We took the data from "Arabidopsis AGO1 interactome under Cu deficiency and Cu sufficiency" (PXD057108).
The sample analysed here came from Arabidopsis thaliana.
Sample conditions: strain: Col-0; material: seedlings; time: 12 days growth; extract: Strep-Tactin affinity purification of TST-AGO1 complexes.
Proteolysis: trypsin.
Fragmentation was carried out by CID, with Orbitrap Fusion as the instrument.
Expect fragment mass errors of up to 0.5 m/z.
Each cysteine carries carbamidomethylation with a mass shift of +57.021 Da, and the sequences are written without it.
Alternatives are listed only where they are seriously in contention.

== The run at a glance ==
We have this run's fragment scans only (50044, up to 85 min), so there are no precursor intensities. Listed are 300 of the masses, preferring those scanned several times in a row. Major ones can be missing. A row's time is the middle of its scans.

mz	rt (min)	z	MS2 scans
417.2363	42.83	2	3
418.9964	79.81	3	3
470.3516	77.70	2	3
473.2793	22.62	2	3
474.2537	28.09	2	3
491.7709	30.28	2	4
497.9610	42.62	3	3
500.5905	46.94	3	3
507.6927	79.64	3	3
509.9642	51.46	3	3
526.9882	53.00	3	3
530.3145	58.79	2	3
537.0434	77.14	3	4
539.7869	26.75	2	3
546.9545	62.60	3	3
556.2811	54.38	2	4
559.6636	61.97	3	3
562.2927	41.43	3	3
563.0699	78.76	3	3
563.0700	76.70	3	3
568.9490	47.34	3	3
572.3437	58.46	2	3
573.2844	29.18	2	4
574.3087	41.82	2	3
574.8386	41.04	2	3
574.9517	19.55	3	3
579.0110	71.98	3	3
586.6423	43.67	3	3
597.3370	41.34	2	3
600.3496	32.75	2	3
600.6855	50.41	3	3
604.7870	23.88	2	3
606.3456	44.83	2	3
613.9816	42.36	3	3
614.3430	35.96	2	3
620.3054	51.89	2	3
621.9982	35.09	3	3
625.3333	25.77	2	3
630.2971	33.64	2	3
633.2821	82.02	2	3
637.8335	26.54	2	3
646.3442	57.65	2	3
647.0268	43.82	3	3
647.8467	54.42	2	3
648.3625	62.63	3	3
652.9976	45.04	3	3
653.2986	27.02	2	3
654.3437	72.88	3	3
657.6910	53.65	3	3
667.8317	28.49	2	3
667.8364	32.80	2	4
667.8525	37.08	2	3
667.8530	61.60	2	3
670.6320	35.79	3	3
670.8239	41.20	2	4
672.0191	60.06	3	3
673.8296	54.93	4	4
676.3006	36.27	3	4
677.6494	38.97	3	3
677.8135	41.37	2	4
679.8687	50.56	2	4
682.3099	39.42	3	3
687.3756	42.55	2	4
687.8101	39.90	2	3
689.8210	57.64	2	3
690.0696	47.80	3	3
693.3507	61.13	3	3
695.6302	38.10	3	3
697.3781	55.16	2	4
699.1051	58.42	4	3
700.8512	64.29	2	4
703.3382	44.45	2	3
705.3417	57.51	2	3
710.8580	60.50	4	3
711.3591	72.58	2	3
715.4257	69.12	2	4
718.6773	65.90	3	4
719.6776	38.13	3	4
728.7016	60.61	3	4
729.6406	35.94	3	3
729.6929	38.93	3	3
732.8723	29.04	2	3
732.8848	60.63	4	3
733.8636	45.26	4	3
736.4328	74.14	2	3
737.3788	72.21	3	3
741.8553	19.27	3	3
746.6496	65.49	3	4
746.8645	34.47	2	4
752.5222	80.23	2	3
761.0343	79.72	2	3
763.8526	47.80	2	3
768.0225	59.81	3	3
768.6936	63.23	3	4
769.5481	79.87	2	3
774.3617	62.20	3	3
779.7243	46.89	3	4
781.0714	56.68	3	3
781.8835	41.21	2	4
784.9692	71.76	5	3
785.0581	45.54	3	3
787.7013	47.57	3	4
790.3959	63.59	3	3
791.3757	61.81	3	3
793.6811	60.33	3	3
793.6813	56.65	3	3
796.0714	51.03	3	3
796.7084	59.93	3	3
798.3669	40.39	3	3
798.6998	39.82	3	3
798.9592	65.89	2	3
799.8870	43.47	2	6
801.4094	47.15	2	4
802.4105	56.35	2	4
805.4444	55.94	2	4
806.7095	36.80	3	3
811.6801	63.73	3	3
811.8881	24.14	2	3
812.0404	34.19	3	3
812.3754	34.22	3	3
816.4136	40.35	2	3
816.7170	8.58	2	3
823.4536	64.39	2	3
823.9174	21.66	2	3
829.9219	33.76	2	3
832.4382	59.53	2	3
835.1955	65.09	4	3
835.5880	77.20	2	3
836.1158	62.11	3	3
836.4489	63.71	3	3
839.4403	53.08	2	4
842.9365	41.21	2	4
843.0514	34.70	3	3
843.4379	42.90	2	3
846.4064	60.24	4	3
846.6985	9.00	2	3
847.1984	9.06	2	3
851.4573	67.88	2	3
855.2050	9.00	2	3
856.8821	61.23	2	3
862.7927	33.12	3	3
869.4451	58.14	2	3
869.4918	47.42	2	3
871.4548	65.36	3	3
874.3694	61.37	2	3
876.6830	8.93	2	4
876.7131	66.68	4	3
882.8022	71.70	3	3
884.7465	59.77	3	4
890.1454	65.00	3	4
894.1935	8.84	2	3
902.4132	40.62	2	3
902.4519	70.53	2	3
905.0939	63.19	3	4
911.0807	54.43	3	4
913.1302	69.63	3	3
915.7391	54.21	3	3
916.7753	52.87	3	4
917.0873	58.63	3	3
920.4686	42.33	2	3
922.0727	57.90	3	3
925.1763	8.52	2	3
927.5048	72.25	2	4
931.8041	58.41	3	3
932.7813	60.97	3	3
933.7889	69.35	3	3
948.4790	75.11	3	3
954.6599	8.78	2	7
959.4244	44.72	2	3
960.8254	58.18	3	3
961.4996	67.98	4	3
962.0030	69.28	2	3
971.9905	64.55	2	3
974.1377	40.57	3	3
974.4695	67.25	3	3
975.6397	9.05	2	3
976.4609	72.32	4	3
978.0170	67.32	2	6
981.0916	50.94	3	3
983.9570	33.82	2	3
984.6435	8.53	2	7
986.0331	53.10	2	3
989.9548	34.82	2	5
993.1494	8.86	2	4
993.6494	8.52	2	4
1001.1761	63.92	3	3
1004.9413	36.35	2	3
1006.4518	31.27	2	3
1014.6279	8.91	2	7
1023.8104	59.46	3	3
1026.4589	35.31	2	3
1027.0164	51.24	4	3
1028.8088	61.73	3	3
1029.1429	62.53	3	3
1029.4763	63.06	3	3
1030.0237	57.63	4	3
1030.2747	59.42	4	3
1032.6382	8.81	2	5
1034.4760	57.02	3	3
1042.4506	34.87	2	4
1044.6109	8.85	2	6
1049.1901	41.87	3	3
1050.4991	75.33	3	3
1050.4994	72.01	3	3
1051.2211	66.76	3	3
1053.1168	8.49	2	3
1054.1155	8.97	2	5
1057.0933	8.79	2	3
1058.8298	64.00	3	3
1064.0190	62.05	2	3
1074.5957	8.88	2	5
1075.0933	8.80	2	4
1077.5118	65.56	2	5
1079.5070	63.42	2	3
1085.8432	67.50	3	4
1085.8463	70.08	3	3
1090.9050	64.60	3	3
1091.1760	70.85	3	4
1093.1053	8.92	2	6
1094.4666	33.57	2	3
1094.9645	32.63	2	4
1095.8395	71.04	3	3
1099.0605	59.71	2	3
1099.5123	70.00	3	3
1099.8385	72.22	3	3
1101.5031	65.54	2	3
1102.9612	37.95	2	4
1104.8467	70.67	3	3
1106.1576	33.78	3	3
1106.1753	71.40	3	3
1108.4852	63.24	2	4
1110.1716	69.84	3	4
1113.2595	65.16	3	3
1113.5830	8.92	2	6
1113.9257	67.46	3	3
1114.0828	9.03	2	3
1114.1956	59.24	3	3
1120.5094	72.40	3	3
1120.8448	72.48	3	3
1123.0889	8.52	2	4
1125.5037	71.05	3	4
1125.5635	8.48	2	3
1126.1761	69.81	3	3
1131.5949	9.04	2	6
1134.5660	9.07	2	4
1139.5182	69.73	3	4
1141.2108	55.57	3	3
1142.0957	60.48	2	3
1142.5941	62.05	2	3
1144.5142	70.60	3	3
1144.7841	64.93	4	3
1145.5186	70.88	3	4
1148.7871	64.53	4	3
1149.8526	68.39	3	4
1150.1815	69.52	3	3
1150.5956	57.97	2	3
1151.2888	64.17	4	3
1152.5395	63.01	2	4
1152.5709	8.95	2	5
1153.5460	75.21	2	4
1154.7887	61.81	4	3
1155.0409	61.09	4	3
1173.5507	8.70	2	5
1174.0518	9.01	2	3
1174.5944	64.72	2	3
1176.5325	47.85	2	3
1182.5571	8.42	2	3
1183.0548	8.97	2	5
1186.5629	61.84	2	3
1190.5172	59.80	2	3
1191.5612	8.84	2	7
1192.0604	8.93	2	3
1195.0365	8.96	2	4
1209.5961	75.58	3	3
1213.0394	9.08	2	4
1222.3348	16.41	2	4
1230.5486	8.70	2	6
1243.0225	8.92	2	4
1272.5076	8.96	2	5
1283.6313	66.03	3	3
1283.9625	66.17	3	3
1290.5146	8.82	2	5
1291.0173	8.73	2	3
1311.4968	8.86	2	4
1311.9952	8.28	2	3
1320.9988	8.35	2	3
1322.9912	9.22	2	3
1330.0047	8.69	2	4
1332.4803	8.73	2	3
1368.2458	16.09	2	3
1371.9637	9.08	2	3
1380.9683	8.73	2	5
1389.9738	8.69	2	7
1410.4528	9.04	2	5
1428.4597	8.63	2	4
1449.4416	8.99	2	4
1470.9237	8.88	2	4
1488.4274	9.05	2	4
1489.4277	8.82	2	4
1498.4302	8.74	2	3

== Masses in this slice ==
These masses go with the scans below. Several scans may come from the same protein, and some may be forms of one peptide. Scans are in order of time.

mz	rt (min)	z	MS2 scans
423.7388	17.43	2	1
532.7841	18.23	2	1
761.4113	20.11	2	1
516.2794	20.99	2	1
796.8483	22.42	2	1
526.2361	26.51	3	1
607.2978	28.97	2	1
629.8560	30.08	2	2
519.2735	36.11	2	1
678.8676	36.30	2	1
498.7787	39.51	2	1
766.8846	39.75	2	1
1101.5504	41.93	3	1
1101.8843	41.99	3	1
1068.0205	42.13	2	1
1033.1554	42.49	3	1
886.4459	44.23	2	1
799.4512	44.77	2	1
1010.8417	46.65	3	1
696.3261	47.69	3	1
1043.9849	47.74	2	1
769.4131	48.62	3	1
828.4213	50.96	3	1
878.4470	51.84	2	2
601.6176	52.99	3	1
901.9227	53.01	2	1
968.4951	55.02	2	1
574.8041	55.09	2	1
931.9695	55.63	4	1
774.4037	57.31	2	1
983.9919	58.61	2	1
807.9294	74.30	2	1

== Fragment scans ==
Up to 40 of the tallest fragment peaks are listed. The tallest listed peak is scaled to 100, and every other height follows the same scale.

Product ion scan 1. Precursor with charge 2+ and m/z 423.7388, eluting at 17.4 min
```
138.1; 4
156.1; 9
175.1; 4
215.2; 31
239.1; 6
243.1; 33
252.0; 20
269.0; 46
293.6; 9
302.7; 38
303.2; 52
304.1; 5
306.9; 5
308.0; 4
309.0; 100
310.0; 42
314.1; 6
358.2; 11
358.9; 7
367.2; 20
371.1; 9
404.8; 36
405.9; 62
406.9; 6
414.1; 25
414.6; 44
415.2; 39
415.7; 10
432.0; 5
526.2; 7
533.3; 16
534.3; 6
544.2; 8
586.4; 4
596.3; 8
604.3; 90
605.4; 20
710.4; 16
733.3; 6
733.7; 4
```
Matched peaks:
mz,ion
175.1,y1 +R
303.2,y2 +K
533.3,y4 +TE
604.3,y5 +A
302.7,y5^2
733.3,y6 +E
367.2,y6^2
243.1,b2 +LE
314.1,b3 +A
544.2,b5 +TE
586.4,y5-H2O
293.6,y5-H2O^2
358.2,y6-H2O^2
526.2,b5-H2O
215.2,a2
414.6,p-H2O^2
534.3,y4+i
605.4,y5+i
Likeliest peptide: LEATEKR
Confidence: 95%
Not ruled out: IEATEKR - 5%
The I/L forms fit the peaks equally well.
Protein: Endoplasmic reticulum transmembrane protein (AXX17_At1g42540, A0A178W9L1)

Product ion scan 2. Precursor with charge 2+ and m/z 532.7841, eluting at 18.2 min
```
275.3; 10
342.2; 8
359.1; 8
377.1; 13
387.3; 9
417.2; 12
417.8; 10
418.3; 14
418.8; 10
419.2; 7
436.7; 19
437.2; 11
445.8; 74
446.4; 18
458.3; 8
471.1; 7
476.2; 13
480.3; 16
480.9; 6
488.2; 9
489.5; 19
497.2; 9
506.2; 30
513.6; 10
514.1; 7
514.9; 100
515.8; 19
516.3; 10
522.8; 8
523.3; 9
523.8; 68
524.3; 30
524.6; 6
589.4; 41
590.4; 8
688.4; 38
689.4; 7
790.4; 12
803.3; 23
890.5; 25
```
Matched peaks:
mz,ion
275.3,y2 +KK
488.2,y4 +NV
589.4,y5 +T
688.4,y6 +V
803.3,y7 +D
890.5,y8 +S
445.8,y8^2
489.5,y9^2 +S
377.1,b4
476.2,b5 +V
790.4,b8 +TNV
359.1,b4-H2O
458.3,b5-H2O
523.8,p-H2O^2
590.4,y5+i
689.4,y6+i
Likeliest peptide: SSSDVTNVKK
Confidence: 99%
Protein: Nucleoporin-like protein (At5g20200, F4K465)

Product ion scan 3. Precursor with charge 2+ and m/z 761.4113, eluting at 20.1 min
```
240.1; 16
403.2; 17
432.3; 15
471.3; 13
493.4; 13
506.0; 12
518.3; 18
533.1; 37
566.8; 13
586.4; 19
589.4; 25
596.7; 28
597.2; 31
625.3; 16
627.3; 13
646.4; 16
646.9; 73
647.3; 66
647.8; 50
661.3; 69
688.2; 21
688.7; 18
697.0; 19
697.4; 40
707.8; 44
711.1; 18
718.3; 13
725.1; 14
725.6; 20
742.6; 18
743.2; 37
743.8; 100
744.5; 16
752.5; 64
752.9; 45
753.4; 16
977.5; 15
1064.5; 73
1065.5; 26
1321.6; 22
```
Matched peaks:
mz,ion
589.4,y5
977.5,y9
1064.5,y10 +S
533.1,y10^2
597.2,y11^2 +K
1321.6,y12 +E
661.3,y12^2
711.1,y13^2 +V
471.3,y4-NH3
752.5,p-H2O^2
1065.5,y10+i
Likeliest peptide: TVEKSSSDVTNVKK
Confidence: 99%
Protein: Nucleoporin-like protein (At5g20200, F4K465)

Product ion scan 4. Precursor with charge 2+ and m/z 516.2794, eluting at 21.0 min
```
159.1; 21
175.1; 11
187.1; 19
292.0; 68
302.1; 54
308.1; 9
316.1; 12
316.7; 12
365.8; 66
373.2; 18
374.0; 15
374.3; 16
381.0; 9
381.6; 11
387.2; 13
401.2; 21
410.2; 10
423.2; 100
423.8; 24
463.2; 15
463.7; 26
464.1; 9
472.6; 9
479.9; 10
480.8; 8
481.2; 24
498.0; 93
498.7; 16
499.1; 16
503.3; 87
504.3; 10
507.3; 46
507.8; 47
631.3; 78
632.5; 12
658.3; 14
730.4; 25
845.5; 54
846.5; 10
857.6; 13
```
Matched peaks:
mz,ion
175.1,y1 +R
503.3,y4 +EAQ
631.3,y5 +K
316.1,y5^2
730.4,y6 +V
365.8,y6^2
845.5,y7 +D
423.2,y7^2
187.1,b2 +SV
302.1,b3 +D
401.2,b4 +V
658.3,b6 +KE
857.6,b8 +AQ
159.1,a2
373.2,a4
507.8,p-H2O^2
504.3,y4+i
632.5,y5+i
846.5,y7+i
Likeliest peptide: SVDVKEAQR
Confidence: 99%
Protein: Rhodanese-like domain-containing protein 14, chloroplastic (At4g27700, Q94A65)

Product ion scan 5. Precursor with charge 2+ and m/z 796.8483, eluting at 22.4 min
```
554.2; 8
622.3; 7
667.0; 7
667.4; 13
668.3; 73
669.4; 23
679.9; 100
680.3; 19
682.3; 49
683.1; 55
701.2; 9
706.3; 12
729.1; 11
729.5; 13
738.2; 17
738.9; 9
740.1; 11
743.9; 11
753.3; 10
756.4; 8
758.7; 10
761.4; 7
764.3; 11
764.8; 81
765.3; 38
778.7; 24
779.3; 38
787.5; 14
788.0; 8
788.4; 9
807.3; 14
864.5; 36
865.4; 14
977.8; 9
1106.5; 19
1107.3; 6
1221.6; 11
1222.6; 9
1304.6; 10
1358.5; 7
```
Matched peaks:
mz,ion
706.3,y7
807.3,y8 +T
864.5,y9 +G
1106.5,y11 +EL
554.2,y11^2
1221.6,y12 +D
679.9,y13^2 +H
753.3,y14^2 +M(+15.99)
729.5,b6
1304.6,b12
701.2,a6
788.0,p-H2O^2
865.4,y9+i
1107.3,y11+i
1222.6,y12+i
Likeliest peptide: SM(+15.99)HDELGTSSQDAAK
Confidence: 99%
Protein: Nucleoporin-like protein (At5g20200, F4K465)

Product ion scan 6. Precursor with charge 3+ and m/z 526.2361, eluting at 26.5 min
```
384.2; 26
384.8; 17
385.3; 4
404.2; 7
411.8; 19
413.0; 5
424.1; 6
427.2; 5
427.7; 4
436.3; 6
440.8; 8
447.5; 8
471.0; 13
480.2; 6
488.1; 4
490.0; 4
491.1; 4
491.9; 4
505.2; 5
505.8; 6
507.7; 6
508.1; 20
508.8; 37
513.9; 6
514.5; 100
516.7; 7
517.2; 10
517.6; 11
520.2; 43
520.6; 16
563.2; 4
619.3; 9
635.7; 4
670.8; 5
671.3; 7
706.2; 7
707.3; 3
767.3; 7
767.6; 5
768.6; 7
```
Matched peaks:
mz,ion
619.3,y6
706.2,y7 +S
514.5,b10-H2O^2
471.0,b4 or b9-H2O^2
520.2,p-H2O^3
707.3,y7+i
Likeliest peptide: SMHDELGTSSQDAAK
Confidence: 90%
Protein: Nucleoporin-like protein (At5g20200, F4K465)

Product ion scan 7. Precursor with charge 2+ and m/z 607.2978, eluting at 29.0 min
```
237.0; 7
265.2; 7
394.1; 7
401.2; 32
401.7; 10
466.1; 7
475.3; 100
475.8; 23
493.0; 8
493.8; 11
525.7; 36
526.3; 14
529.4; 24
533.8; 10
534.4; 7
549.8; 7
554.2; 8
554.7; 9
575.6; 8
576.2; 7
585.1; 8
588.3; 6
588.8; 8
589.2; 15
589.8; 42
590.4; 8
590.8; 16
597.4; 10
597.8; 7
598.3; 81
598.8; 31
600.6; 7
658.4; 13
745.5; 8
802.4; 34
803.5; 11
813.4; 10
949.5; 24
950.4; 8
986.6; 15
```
Matched peaks:
mz,ion
401.2,y3 +PER
529.4,y4 +K
658.4,y5 +E
745.5,y6 +S
802.4,y7 +G
401.7,y7^2
949.5,y8 +F
475.3,y8^2
525.7,y9^2 +T
265.2,b2 +YT
813.4,b7
394.1,b3-H2O
598.3,p-H2O^2
803.5,y7+i
950.4,y8+i
Likeliest peptide: YTFGSEKPER
Confidence: 99%
Protein: Nucleoporin-like protein (At5g20200, F4K465)

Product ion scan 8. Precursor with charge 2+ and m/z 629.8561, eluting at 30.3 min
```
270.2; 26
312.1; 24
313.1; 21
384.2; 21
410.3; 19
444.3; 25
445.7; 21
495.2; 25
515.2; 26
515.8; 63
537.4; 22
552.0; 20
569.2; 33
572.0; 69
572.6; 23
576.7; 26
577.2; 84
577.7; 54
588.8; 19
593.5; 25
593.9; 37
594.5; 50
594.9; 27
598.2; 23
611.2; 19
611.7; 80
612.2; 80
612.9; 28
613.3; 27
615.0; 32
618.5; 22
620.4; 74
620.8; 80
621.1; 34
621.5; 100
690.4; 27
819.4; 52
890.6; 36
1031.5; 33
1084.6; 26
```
Matched peaks:
mz,ion
312.1,y2 +HR
569.2,y4 +QE
819.4,y6 +HL
410.3,y6^2
890.6,y7 +A
445.7,y7^2
495.2,y8^2 +V
552.0,y9^2 +L
270.2,b3 +GVL
577.2,b6 +VAH
690.4,b7 +L
1084.6,b10 +QEH
620.8,p-H2O^2
Likeliest peptide: GVLVAHLQEHR
Confidence: 99%
Protein: Serine/threonine-protein kinase VPS15 (VPS15, Q9M0E5)

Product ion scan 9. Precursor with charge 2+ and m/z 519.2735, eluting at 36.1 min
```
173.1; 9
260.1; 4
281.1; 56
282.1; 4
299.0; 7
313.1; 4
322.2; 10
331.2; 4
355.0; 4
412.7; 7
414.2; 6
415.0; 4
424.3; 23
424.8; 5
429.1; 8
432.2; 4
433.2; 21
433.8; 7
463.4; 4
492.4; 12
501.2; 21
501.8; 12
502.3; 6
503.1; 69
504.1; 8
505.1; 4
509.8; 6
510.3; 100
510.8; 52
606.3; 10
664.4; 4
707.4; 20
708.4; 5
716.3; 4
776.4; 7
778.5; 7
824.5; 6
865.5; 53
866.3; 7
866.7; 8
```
Matched peaks:
mz,ion
322.2,y2 +FR
492.4,y4 +GI
606.3,y5 +N
707.4,y6 +T
778.5,y7 +A
865.5,y8 +S
433.2,y8^2
173.1,b2 +TA
260.1,b3 +S
331.2,b4 +A
432.2,b5 +T
716.3,b8 +NGI
424.3,y8-H2O^2
313.1,b4-H2O
414.2,b5-H2O
510.3,p-H2O^2
708.4,y6+i
866.3,y8+i
Likeliest peptide: TASATNGIFR
Confidence: 99%
Protein: Nucleoporin-like protein (At5g20200, F4K465)

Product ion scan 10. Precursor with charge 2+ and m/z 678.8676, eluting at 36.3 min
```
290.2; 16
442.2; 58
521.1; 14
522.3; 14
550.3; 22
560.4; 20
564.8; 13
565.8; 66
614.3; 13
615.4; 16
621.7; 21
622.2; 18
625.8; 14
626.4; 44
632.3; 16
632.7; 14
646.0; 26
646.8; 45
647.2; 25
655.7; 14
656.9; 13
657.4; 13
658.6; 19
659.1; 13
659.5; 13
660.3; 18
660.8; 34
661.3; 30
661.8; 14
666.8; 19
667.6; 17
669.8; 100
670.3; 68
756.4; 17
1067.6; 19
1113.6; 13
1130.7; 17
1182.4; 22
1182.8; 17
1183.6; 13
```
Matched peaks:
mz,ion
615.4,y6
522.3,y10^2
1130.7,y11 +S
565.8,y11^2
622.2,y12^2 +I
1113.6,b11
442.2,y4-NH3
669.8,p-H2O^2
Likeliest peptide: LISGSFHVGTNPK
Confidence: 90%
Protein: Serine/threonine-protein kinase VPS15 (VPS15, Q9M0E5)

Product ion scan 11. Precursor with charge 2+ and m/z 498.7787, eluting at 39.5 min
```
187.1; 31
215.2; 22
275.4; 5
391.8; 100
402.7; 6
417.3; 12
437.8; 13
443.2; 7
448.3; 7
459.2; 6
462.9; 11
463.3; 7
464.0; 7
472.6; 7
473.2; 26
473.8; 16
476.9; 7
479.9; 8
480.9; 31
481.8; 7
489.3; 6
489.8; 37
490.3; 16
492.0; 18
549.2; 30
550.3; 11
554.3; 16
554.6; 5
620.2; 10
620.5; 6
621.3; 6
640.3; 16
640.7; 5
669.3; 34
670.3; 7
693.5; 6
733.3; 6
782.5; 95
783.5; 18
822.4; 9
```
Matched peaks:
mz,ion
417.3,y3 +LER
554.3,y4 +H
669.3,y5 +D
782.5,y6 +L
391.8,y6^2
448.3,y7^2 +I
215.2,b2 +TI
443.2,b4 +LD
693.5,b6 +HL
822.4,b7 +E
187.1,a2
489.8,p-H2O^2
670.3,y5+i
783.5,y6+i
Likeliest peptide: TILDHLER
Confidence: 99%
Protein: Nucleoporin-like protein (At5g20200, F4K465)

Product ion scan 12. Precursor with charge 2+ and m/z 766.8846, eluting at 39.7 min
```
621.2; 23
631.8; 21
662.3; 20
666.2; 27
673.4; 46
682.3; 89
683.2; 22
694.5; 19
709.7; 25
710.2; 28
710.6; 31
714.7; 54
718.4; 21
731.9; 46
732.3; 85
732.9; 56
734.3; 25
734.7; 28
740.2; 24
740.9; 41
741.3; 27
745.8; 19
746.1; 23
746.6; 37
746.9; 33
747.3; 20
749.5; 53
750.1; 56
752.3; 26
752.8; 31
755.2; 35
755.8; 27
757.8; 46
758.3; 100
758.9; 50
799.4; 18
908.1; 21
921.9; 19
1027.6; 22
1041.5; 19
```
Matched peaks:
mz,ion
662.3,y6
799.4,y7 +H
1027.6,y9 +DL
621.2,b6
734.3,b7 +L
758.3,p-H2O^2
Likeliest peptide: AVTFSDLHTEEGVK
Confidence: 90%
Protein: Elongation factor 1-beta 2 (At5g19510, Q9SCX3)

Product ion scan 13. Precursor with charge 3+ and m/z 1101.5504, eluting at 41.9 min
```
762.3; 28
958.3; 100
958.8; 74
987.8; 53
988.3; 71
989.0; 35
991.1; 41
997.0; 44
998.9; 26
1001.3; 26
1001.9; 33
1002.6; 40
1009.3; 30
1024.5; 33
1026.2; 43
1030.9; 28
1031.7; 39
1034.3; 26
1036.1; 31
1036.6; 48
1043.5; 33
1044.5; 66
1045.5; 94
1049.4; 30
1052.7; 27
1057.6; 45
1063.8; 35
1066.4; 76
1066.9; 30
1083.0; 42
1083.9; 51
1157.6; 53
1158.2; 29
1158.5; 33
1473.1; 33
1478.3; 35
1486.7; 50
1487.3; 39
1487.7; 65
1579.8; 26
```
Matched peaks:
mz,ion
1063.8,y31^3
1001.9,b18^2
1045.5,b19^2 +S
1157.6,b21^2 +PQ
1486.7,b29^2
Likeliest peptide: NTARPLSRPQYLQNGSAFSPQPSGGAMASPSK
Confidence: 60%
Protein: Nuclear pore complex protein NUP35 (NUP35, O04326), if the peptide is right

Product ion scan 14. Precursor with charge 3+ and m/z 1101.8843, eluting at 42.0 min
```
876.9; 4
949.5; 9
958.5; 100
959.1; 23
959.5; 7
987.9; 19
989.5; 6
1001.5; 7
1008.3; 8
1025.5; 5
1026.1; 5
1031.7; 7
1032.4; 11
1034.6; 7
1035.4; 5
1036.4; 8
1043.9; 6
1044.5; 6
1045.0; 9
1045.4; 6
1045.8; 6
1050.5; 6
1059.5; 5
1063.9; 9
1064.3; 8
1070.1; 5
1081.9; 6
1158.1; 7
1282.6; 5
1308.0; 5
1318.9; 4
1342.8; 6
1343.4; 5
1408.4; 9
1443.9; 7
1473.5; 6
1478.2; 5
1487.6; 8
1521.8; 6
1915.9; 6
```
Matched peaks:
mz,ion
989.5,y11
1063.9,y31^3
1045.0,b19^2
1036.4,b19-H2O^2 or b19-NH3^2
Likeliest peptide: NTARPLSRPQYLQNGSAFSPQPSGGAMASPSK with an M+1 precursor
Confidence: 40%
Not ruled out: NTARPLSRPQYLQN(+0.98)GSAFSPQPSGGAMASPSK - 10%; NTARPLSRPQYLQNGSAFSPQ(+0.98)PSGGAMASPSK - 5%
Protein: Nuclear pore complex protein NUP35 (NUP35, O04326), if the peptide is right

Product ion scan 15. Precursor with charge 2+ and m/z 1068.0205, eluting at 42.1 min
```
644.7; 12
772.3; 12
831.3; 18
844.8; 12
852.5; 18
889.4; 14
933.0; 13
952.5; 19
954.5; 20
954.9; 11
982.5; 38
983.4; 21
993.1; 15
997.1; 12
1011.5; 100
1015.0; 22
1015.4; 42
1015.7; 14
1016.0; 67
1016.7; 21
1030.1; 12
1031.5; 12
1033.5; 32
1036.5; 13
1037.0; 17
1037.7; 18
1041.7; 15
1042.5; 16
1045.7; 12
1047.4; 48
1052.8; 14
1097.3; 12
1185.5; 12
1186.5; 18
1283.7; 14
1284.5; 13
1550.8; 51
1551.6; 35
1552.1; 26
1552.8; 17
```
Matched peaks:
mz,ion
772.3,y7
982.5,y9 +PL
1097.3,y10 +D
1283.7,y12 +VS
1550.8,y15 +PAV
852.5,b9
983.4,y9+i
1551.6,y15+i
Likeliest peptide: GEQAAQPAVVSDPLGMHNASR
Confidence: 90%
Protein: Uncharacterized protein (AXX17_At3g44550, A0A178V8C7)

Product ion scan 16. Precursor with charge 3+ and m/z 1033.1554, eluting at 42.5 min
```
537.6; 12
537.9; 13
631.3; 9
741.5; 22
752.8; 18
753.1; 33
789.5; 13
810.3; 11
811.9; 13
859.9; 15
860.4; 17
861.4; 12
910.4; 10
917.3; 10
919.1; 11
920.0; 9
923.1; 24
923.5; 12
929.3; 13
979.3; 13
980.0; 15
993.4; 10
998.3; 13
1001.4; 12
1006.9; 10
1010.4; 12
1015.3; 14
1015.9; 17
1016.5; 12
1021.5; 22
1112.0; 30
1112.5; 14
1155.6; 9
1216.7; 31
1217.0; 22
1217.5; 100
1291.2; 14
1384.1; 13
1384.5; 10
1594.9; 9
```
Matched peaks:
mz,ion
789.5,y7
537.9,y9^2 +ER
753.1,y13^2
810.3,y14^2 +D
859.9,y15^2 +V
910.4,y16^2 +T
979.3,y17^2 +H
1112.0,y19^2 +HQ
741.5,y19^3
1216.7,y21^2 +PL
1384.1,y24^2 +STF
923.5,y24^3
Likeliest peptide: NSESTFPLHQHTVDSLDDERPSIETSR
Confidence: 90%
Protein: Uncharacterized protein (AXX17_At3g44550, A0A178V8C7)

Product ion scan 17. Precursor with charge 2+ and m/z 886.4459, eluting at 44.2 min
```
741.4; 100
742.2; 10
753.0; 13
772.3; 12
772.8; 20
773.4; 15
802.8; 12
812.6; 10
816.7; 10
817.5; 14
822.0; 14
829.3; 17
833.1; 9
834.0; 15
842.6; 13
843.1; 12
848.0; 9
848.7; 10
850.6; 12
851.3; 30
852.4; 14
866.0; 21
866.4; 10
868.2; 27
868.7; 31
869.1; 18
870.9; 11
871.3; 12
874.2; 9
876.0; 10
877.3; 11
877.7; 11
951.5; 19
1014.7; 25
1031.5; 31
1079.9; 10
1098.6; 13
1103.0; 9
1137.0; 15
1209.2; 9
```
Matched peaks:
mz,ion
741.4,y7
951.5,y9 +PL
1098.6,y10 +M(+15.99)
1031.5,b9
877.3,p-H2O^2
Likeliest peptide: LNNQGFM(+15.99)PLPPPSSTR
Confidence: 90%
Protein: Nuclear pore complex protein NUP35 (NUP35, O04326)

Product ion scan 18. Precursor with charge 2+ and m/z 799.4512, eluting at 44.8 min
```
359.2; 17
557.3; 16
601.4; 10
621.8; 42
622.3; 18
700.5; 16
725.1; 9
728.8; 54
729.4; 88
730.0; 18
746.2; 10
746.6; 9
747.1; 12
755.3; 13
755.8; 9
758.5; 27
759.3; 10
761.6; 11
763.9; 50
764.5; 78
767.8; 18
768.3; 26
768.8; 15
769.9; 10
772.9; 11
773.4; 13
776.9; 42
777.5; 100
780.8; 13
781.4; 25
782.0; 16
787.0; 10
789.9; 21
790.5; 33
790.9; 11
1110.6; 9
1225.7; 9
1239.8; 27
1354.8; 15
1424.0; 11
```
Matched peaks:
mz,ion
359.2,y3 +LAR
601.4,y5 +IE
700.5,y6 +V
557.3,y9^2 +QER
621.8,y10^2 +E
1110.6,b9
1239.8,b10 +E
1424.0,b12 +LA
1225.7,y10-NH3
1354.8,y11-NH3
790.5,p-H2O^2
Likeliest peptide: IIEEQERVIELAR
Confidence: 99%
Protein: Uncharacterized protein (AXX17_At3g44550, A0A178V8C7)

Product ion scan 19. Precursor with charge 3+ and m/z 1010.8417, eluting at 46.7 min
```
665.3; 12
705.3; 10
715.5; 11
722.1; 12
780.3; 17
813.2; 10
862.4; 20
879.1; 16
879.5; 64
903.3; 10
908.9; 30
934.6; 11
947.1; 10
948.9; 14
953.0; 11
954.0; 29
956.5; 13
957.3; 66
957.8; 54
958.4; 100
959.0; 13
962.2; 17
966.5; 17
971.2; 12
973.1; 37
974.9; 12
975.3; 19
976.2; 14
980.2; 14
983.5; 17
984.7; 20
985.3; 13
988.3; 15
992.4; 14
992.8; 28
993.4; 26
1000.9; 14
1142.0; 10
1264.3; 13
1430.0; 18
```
Matched peaks:
mz,ion
705.3,y6
715.5,b15-H2O^2
Likeliest peptide: TASATNGIFRGTQAASSGGNALQYEFGKPK with an M+1 precursor
Confidence: 40%
Not ruled out: TASATN(+0.98)GIFRGTQAASSGGNALQYEFGKPK - 15%
A deamidated peptide is hard to tell from a heavier isotope of the unmodified one.
Protein: Nucleoporin-like protein (At5g20200, F4K465), if the peptide is right

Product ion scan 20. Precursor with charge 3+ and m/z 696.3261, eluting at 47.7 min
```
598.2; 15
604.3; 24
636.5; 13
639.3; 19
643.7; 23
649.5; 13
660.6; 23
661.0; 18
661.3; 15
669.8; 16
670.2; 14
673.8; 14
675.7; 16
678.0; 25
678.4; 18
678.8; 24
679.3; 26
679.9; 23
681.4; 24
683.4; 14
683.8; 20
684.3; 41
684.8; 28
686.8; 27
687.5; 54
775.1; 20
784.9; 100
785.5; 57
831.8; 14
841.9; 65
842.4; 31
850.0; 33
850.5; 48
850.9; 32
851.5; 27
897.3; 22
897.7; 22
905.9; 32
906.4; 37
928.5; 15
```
Matched peaks:
mz,ion
784.9,y13^2
841.9,y14^2 +N
906.4,y15^2 +Q
Likeliest peptide: LYQNPEGDDYYPFGRPR
Confidence: 90%
Protein: Uncharacterized protein (AXX17_At3g44550, A0A178V8C7)

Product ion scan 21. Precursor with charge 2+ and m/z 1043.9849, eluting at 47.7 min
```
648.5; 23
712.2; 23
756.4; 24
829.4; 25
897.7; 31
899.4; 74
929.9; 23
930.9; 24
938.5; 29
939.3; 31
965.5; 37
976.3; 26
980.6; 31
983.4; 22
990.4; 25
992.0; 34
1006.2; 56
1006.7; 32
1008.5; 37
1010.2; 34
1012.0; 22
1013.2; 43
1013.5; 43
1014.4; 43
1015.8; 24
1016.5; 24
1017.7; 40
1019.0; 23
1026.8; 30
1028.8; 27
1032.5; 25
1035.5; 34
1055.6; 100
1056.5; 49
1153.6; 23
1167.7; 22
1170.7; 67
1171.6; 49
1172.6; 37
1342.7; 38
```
Matched peaks:
mz,ion
1055.6,y8
1170.7,y9 +D
1342.7,y11 +GD
1032.5,b9
1153.6,y9-NH3
1056.5,y8+i
1171.6,y9+i
Likeliest peptide: LYQNPEGDDYYPFGRPR
Confidence: 60%
Protein: Uncharacterized protein (AXX17_At3g44550, A0A178V8C7), if the peptide is right

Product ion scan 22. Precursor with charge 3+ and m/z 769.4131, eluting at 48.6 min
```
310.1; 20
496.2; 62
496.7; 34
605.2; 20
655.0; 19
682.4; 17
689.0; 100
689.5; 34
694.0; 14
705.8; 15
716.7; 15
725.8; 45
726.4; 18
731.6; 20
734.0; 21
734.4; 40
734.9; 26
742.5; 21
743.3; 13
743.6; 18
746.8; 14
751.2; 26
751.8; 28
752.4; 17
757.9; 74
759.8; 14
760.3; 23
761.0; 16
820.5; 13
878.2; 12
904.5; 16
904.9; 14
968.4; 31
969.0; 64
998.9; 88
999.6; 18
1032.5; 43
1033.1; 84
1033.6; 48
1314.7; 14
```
Matched peaks:
mz,ion
310.1,y2 +YK
496.2,y8^2
716.7,y12^2
904.5,y15^2 +NNF
968.4,y16^2 +E
1032.5,y17^2 +K
689.0,y17^3
731.6,y18^3 +Q
1314.7,b11
998.9,b17^2
Likeliest peptide: LQKENNFVILDVRPEAEYK with an M+1 precursor
Confidence: 80%
Protein: Rhodanese-like domain-containing protein 14, chloroplastic (At4g27700, Q94A65), if the peptide is right

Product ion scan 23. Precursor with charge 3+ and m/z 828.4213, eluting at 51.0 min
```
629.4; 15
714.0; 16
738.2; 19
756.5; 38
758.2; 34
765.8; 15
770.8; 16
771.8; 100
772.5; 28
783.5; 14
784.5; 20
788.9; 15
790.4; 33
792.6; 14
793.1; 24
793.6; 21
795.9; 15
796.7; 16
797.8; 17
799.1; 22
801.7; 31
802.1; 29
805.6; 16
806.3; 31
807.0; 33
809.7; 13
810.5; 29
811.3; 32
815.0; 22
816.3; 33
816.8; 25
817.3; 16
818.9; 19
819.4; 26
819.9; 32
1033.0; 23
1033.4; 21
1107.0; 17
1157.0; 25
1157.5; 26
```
Matched peaks:
mz,ion
783.5,y7
756.5,y14^2
807.0,y15^2 +T
1033.0,y19^2
1107.0,y20^2 +F
1157.5,y21^2 +T
771.8,y21^3
758.2,b14^2
801.7,b15^2 +S
792.6,b15-H2O^2
Likeliest peptide: AVTFSDLHTEEGVKSVEEHLAGK
Confidence: 90%
Protein: Elongation factor 1-beta 2 (At5g19510, Q9SCX3)

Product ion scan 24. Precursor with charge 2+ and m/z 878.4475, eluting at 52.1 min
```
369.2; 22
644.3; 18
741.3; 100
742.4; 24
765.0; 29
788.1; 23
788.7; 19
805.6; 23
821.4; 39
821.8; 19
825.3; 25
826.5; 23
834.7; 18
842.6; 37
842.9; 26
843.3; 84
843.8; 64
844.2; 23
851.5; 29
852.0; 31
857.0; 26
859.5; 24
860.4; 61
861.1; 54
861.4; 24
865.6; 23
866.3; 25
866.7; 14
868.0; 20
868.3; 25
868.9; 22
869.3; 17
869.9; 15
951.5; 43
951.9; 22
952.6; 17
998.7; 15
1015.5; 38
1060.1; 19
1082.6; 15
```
Relative to scan 17, the neutral mass is about 16.00 Da lighter. The peaks in common include that scan's y7 and y9. Shifted by that mass: that scan's b9 to 1015.5, y10 to 1082.6.
Matched peaks:
mz,ion
644.3,y6
741.3,y7 +P
951.5,y9 +PL
1082.6,y10 +M
765.0,y14^2
805.6,b7
1015.5,b9 +PL
742.4,y7+i
Likeliest peptide: LNNQGFMPLPPPSSTR
Confidence: 90%
Protein: Nuclear pore complex protein NUP35 (NUP35, O04326)

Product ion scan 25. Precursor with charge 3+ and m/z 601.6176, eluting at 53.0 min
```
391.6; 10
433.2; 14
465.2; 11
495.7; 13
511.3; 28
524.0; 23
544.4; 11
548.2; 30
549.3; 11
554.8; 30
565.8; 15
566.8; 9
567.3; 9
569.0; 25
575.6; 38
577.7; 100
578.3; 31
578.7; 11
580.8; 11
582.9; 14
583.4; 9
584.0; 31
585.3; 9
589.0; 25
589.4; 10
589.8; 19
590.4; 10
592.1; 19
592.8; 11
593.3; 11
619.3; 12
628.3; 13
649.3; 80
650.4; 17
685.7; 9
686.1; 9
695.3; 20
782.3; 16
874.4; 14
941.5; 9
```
Matched peaks:
mz,ion
433.2,y4
548.2,y5 +D
695.3,y6 +F
782.3,y7 +S
391.6,y7^2
465.2,y8^2 +F
577.7,y10^2 +PQ
649.3,b5
874.4,b7 +PQ
511.3,b8^2 +F
554.8,b9^2 +S
628.3,b10^2 +F
685.7,b11^2 +D
549.3,y5+i
650.4,b5+i
Likeliest peptide: KDYEIPQFSFDGSNR
Confidence: 90%
Protein: Nucleoporin-like protein (At5g20200, F4K465)

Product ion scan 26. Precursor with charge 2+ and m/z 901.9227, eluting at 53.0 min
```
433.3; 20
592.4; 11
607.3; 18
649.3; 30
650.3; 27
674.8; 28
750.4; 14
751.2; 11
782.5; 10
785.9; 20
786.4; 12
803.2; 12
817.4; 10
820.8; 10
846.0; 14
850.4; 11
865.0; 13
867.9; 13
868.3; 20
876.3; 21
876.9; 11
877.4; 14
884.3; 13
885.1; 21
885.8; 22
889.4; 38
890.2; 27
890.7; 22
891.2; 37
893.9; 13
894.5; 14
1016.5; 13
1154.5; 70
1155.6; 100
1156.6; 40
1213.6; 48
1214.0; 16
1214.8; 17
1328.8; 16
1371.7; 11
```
The same neutral mass as scan 25, at another charge and at about the same time. The peaks in common include that scan's b5, y4 and y7.
Matched peaks:
mz,ion
433.3,y4
782.5,y7 +SFD
1154.5,y10 +PQF
649.3,b5
Likeliest peptide: KDYEIPQFSFDGSNR
Confidence: 60%
Protein: Nucleoporin-like protein (At5g20200, F4K465), if the peptide is right

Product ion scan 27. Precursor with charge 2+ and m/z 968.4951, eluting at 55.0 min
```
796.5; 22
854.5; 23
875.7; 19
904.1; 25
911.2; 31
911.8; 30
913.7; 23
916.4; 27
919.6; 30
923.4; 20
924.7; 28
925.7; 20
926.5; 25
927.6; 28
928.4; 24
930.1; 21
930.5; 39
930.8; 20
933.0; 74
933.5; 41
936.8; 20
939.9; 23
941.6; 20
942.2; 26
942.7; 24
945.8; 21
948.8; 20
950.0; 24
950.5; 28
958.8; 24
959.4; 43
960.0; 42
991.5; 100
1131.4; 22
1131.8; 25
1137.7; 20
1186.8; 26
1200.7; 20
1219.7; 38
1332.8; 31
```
Matched peaks:
mz,ion
991.5,y8
1219.7,y10 +LD
1332.8,y11 +I
904.1,y15^2
1200.7,b10
927.6,b8-H2O
959.4,p-H2O^2
Likeliest peptide: ENNFVILDVRPEAEYK
Confidence: 90%
Protein: Rhodanese-like domain-containing protein 14, chloroplastic (At4g27700, Q94A65)

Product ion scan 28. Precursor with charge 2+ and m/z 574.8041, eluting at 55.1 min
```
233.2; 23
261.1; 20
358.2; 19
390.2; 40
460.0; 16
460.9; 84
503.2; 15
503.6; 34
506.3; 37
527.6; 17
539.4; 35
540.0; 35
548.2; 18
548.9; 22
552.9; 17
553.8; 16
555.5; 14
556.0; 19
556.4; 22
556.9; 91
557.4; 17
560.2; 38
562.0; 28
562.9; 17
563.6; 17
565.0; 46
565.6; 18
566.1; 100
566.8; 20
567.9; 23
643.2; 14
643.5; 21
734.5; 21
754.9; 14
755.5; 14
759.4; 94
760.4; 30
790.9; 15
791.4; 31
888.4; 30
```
Matched peaks:
mz,ion
506.3,y4
759.4,y7 +PGV
888.4,y8 +E
261.1,b2 +FL
390.2,b3 +E
643.5,b6 +PGV
233.2,a2
566.1,p-H2O^2
760.4,y7+i
Likeliest peptide: FLEPGVPDFK
Confidence: 50%
Protein: Cytochrome P450 84A1 (CYP84A1, Q42600), if the peptide is right

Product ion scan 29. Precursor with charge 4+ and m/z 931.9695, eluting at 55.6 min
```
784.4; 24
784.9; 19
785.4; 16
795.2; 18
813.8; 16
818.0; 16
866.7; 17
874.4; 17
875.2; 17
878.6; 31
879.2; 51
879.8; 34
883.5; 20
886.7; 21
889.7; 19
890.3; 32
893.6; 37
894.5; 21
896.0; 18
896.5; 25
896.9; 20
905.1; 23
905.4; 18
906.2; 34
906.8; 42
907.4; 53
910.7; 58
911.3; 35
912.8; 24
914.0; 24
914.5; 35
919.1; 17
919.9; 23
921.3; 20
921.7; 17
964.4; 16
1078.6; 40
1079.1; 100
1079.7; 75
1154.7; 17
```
Matched peaks:
mz,ion
893.6,y17^2
1078.6,y21^2
784.4,b13^2
Likeliest peptide: LHEDIQNIFSQNQPSSVLKPPATTTGDIQNGMNK with an M+2 precursor
Confidence: 55%
Protein: Nucleoporin-like protein (At5g20200, F4K465), if the peptide is right

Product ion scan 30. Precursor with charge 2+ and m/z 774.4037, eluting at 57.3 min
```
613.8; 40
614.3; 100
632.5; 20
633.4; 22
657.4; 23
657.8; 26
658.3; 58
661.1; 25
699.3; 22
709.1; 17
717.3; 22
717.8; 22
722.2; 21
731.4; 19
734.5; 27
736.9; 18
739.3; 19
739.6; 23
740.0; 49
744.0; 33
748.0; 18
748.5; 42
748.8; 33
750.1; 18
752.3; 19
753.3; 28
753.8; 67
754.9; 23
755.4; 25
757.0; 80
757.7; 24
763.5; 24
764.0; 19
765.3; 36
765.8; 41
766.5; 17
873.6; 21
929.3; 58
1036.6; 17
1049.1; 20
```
Matched peaks:
mz,ion
632.5,y5
731.4,y6 +V
873.6,y8 +AA
613.8,y12^2
657.4,b7-H2O or y13^2
765.8,p-H2O^2
Likeliest peptide: FSSPGQAAAVSALWR
Confidence: 90%
Protein: Nuclear pore complex protein NUP35 (NUP35, O04326)

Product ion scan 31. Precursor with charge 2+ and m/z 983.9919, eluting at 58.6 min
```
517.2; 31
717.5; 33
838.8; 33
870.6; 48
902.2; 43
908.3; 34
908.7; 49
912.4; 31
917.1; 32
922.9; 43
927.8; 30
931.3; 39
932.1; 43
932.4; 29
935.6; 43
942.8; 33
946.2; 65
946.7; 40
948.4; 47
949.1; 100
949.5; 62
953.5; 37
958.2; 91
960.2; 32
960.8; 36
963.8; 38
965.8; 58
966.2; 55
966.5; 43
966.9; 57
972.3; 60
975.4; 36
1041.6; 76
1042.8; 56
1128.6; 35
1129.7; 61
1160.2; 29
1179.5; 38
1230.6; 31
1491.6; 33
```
Matched peaks:
mz,ion
517.2,y5
717.5,y7 +SL
1041.6,y10 +PIN
1128.6,y11 +S
975.4,p-H2O^2
Likeliest peptide: NNTFSSSTSPINSLLAEGK
Confidence: 60%
Protein: Uncharacterized protein (AXX17_At3g44550, A0A178V8C7), if the peptide is right

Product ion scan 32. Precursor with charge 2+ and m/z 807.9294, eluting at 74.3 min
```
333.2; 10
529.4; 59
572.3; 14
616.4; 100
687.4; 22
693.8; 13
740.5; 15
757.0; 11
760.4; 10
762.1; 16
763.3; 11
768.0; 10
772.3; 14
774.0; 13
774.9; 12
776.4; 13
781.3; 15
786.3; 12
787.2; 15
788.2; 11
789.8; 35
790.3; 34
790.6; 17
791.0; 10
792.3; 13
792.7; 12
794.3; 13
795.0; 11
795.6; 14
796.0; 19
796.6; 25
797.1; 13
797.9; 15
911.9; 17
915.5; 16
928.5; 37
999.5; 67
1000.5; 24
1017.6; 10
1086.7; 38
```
Matched peaks:
mz,ion
333.2,y3 +SAR
529.4,y5 +PV
616.4,y6 +S
687.4,y7 +A
915.5,y9 +DL
572.3,b5
928.5,b8 +QDL
999.5,b9 +A
1086.7,b10 +S
1000.5,b9+i
Likeliest peptide: (-17.03)-QSLLFQDLASPVSAR
Confidence: 90%
Protein: Nuclear pore complex protein NUP35 (NUP35, O04326)

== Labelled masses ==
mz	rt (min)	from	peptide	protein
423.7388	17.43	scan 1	LEATEKR	Endoplasmic reticulum transmembrane protein (A0A178W9L1)
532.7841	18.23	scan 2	SSSDVTNVKK	Nucleoporin-like protein (F4K465)
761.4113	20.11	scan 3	TVEKSSSDVTNVKK	Nucleoporin-like protein (F4K465)
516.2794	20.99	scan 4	SVDVKEAQR	At4g27700
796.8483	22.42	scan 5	SM(+15.99)HDELGTSSQDAAK	Nucleoporin-like protein (F4K465)
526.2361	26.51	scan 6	SMHDELGTSSQDAAK	Nucleoporin-like protein (F4K465)
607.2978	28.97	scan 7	YTFGSEKPER	Nucleoporin-like protein (F4K465)
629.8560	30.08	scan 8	GVLVAHLQEHR	VPS15
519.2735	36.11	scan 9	TASATNGIFR	Nucleoporin-like protein (F4K465)
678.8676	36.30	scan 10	LISGSFHVGTNPK	VPS15
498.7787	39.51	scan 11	TILDHLER	Nucleoporin-like protein (F4K465)
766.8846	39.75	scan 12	AVTFSDLHTEEGVK	At5g19510
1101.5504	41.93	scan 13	NTARPLSRPQYLQNGSAFSPQPSGGAMASPSK (uncertain)	NUP35, if the peptide is right
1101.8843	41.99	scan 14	NTARPLSRPQYLQNGSAFSPQPSGGAMASPSK with an M+1 precursor (only a guess)	NUP35, if the peptide is right
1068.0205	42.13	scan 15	GEQAAQPAVVSDPLGMHNASR	Uncharacterized protein (A0A178V8C7)
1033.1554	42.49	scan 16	NSESTFPLHQHTVDSLDDERPSIETSR	Uncharacterized protein (A0A178V8C7)
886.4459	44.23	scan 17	LNNQGFM(+15.99)PLPPPSSTR	NUP35
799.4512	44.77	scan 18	IIEEQERVIELAR	Uncharacterized protein (A0A178V8C7)
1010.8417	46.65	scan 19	TASATNGIFRGTQAASSGGNALQYEFGKPK with an M+1 precursor (only a guess)	Nucleoporin-like protein (F4K465), if the peptide is right
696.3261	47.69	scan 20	LYQNPEGDDYYPFGRPR	Uncharacterized protein (A0A178V8C7)
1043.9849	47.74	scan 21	LYQNPEGDDYYPFGRPR (uncertain)	Uncharacterized protein (A0A178V8C7), if the peptide is right
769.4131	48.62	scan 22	LQKENNFVILDVRPEAEYK with an M+1 precursor (uncertain)	At4g27700, if the peptide is right
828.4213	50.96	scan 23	AVTFSDLHTEEGVKSVEEHLAGK	At5g19510
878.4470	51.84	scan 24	LNNQGFMPLPPPSSTR	NUP35
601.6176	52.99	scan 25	KDYEIPQFSFDGSNR	Nucleoporin-like protein (F4K465)
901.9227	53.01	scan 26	KDYEIPQFSFDGSNR (uncertain)	Nucleoporin-like protein (F4K465), if the peptide is right
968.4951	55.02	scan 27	ENNFVILDVRPEAEYK	At4g27700
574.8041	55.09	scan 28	FLEPGVPDFK (only a guess)	CYP84A1, if the peptide is right
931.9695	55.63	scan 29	LHEDIQNIFSQNQPSSVLKPPATTTGDIQNGMNK with an M+2 precursor (uncertain)	Nucleoporin-like protein (F4K465), if the peptide is right
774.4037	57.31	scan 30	FSSPGQAAAVSALWR	NUP35
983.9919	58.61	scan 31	NNTFSSSTSPINSLLAEGK (uncertain)	Uncharacterized protein (A0A178V8C7), if the peptide is right
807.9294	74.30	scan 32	(-17.03)-QSLLFQDLASPVSAR	NUP35

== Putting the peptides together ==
- Scans 2, 3, 5, 6, 7, 9, 11 and 25: 7 peptides of Nucleoporin-like protein (At5g20200, F4K465). These scans cover residues 463-470, 498-511, 551-560, 586-600, 695-709 and 740-749 of its 762 residues. Scans 19, 26 and 29 may belong here too.
- Scans 4 and 27: 2 peptides of Rhodanese-like domain-containing protein 14, chloroplastic (At4g27700, Q94A65). These scans cover residues 76-84 and 88-103 of its 224 residues. Scan 22 may belong here too.
- Scans 8 and 10: 2 peptides of Serine/threonine-protein kinase VPS15 (VPS15, Q9M0E5). These scans cover residues 990-1002 and 1071-1081 of its 1494 residues.
- Scans 12 and 23: 2 peptides of Elongation factor 1-beta 2 (At5g19510, Q9SCX3). These scans cover residues 2-24 of its 224 residues.
- Scans 15, 16, 18 and 20: 4 peptides of Uncharacterized protein (AXX17_At3g44550, A0A178V8C7). These scans cover residues 525-537, 807-823 and 1053-1100 of its 2221 residues. Scans 21 and 31 may belong here too.
- Scans 17, 24, 30 and 32: 3 peptides of Nuclear pore complex protein NUP35 (NUP35, O04326). These scans cover residues 14-28, 32-46 and 269-284 of its 329 residues. Scans 13 and 14 may belong here too.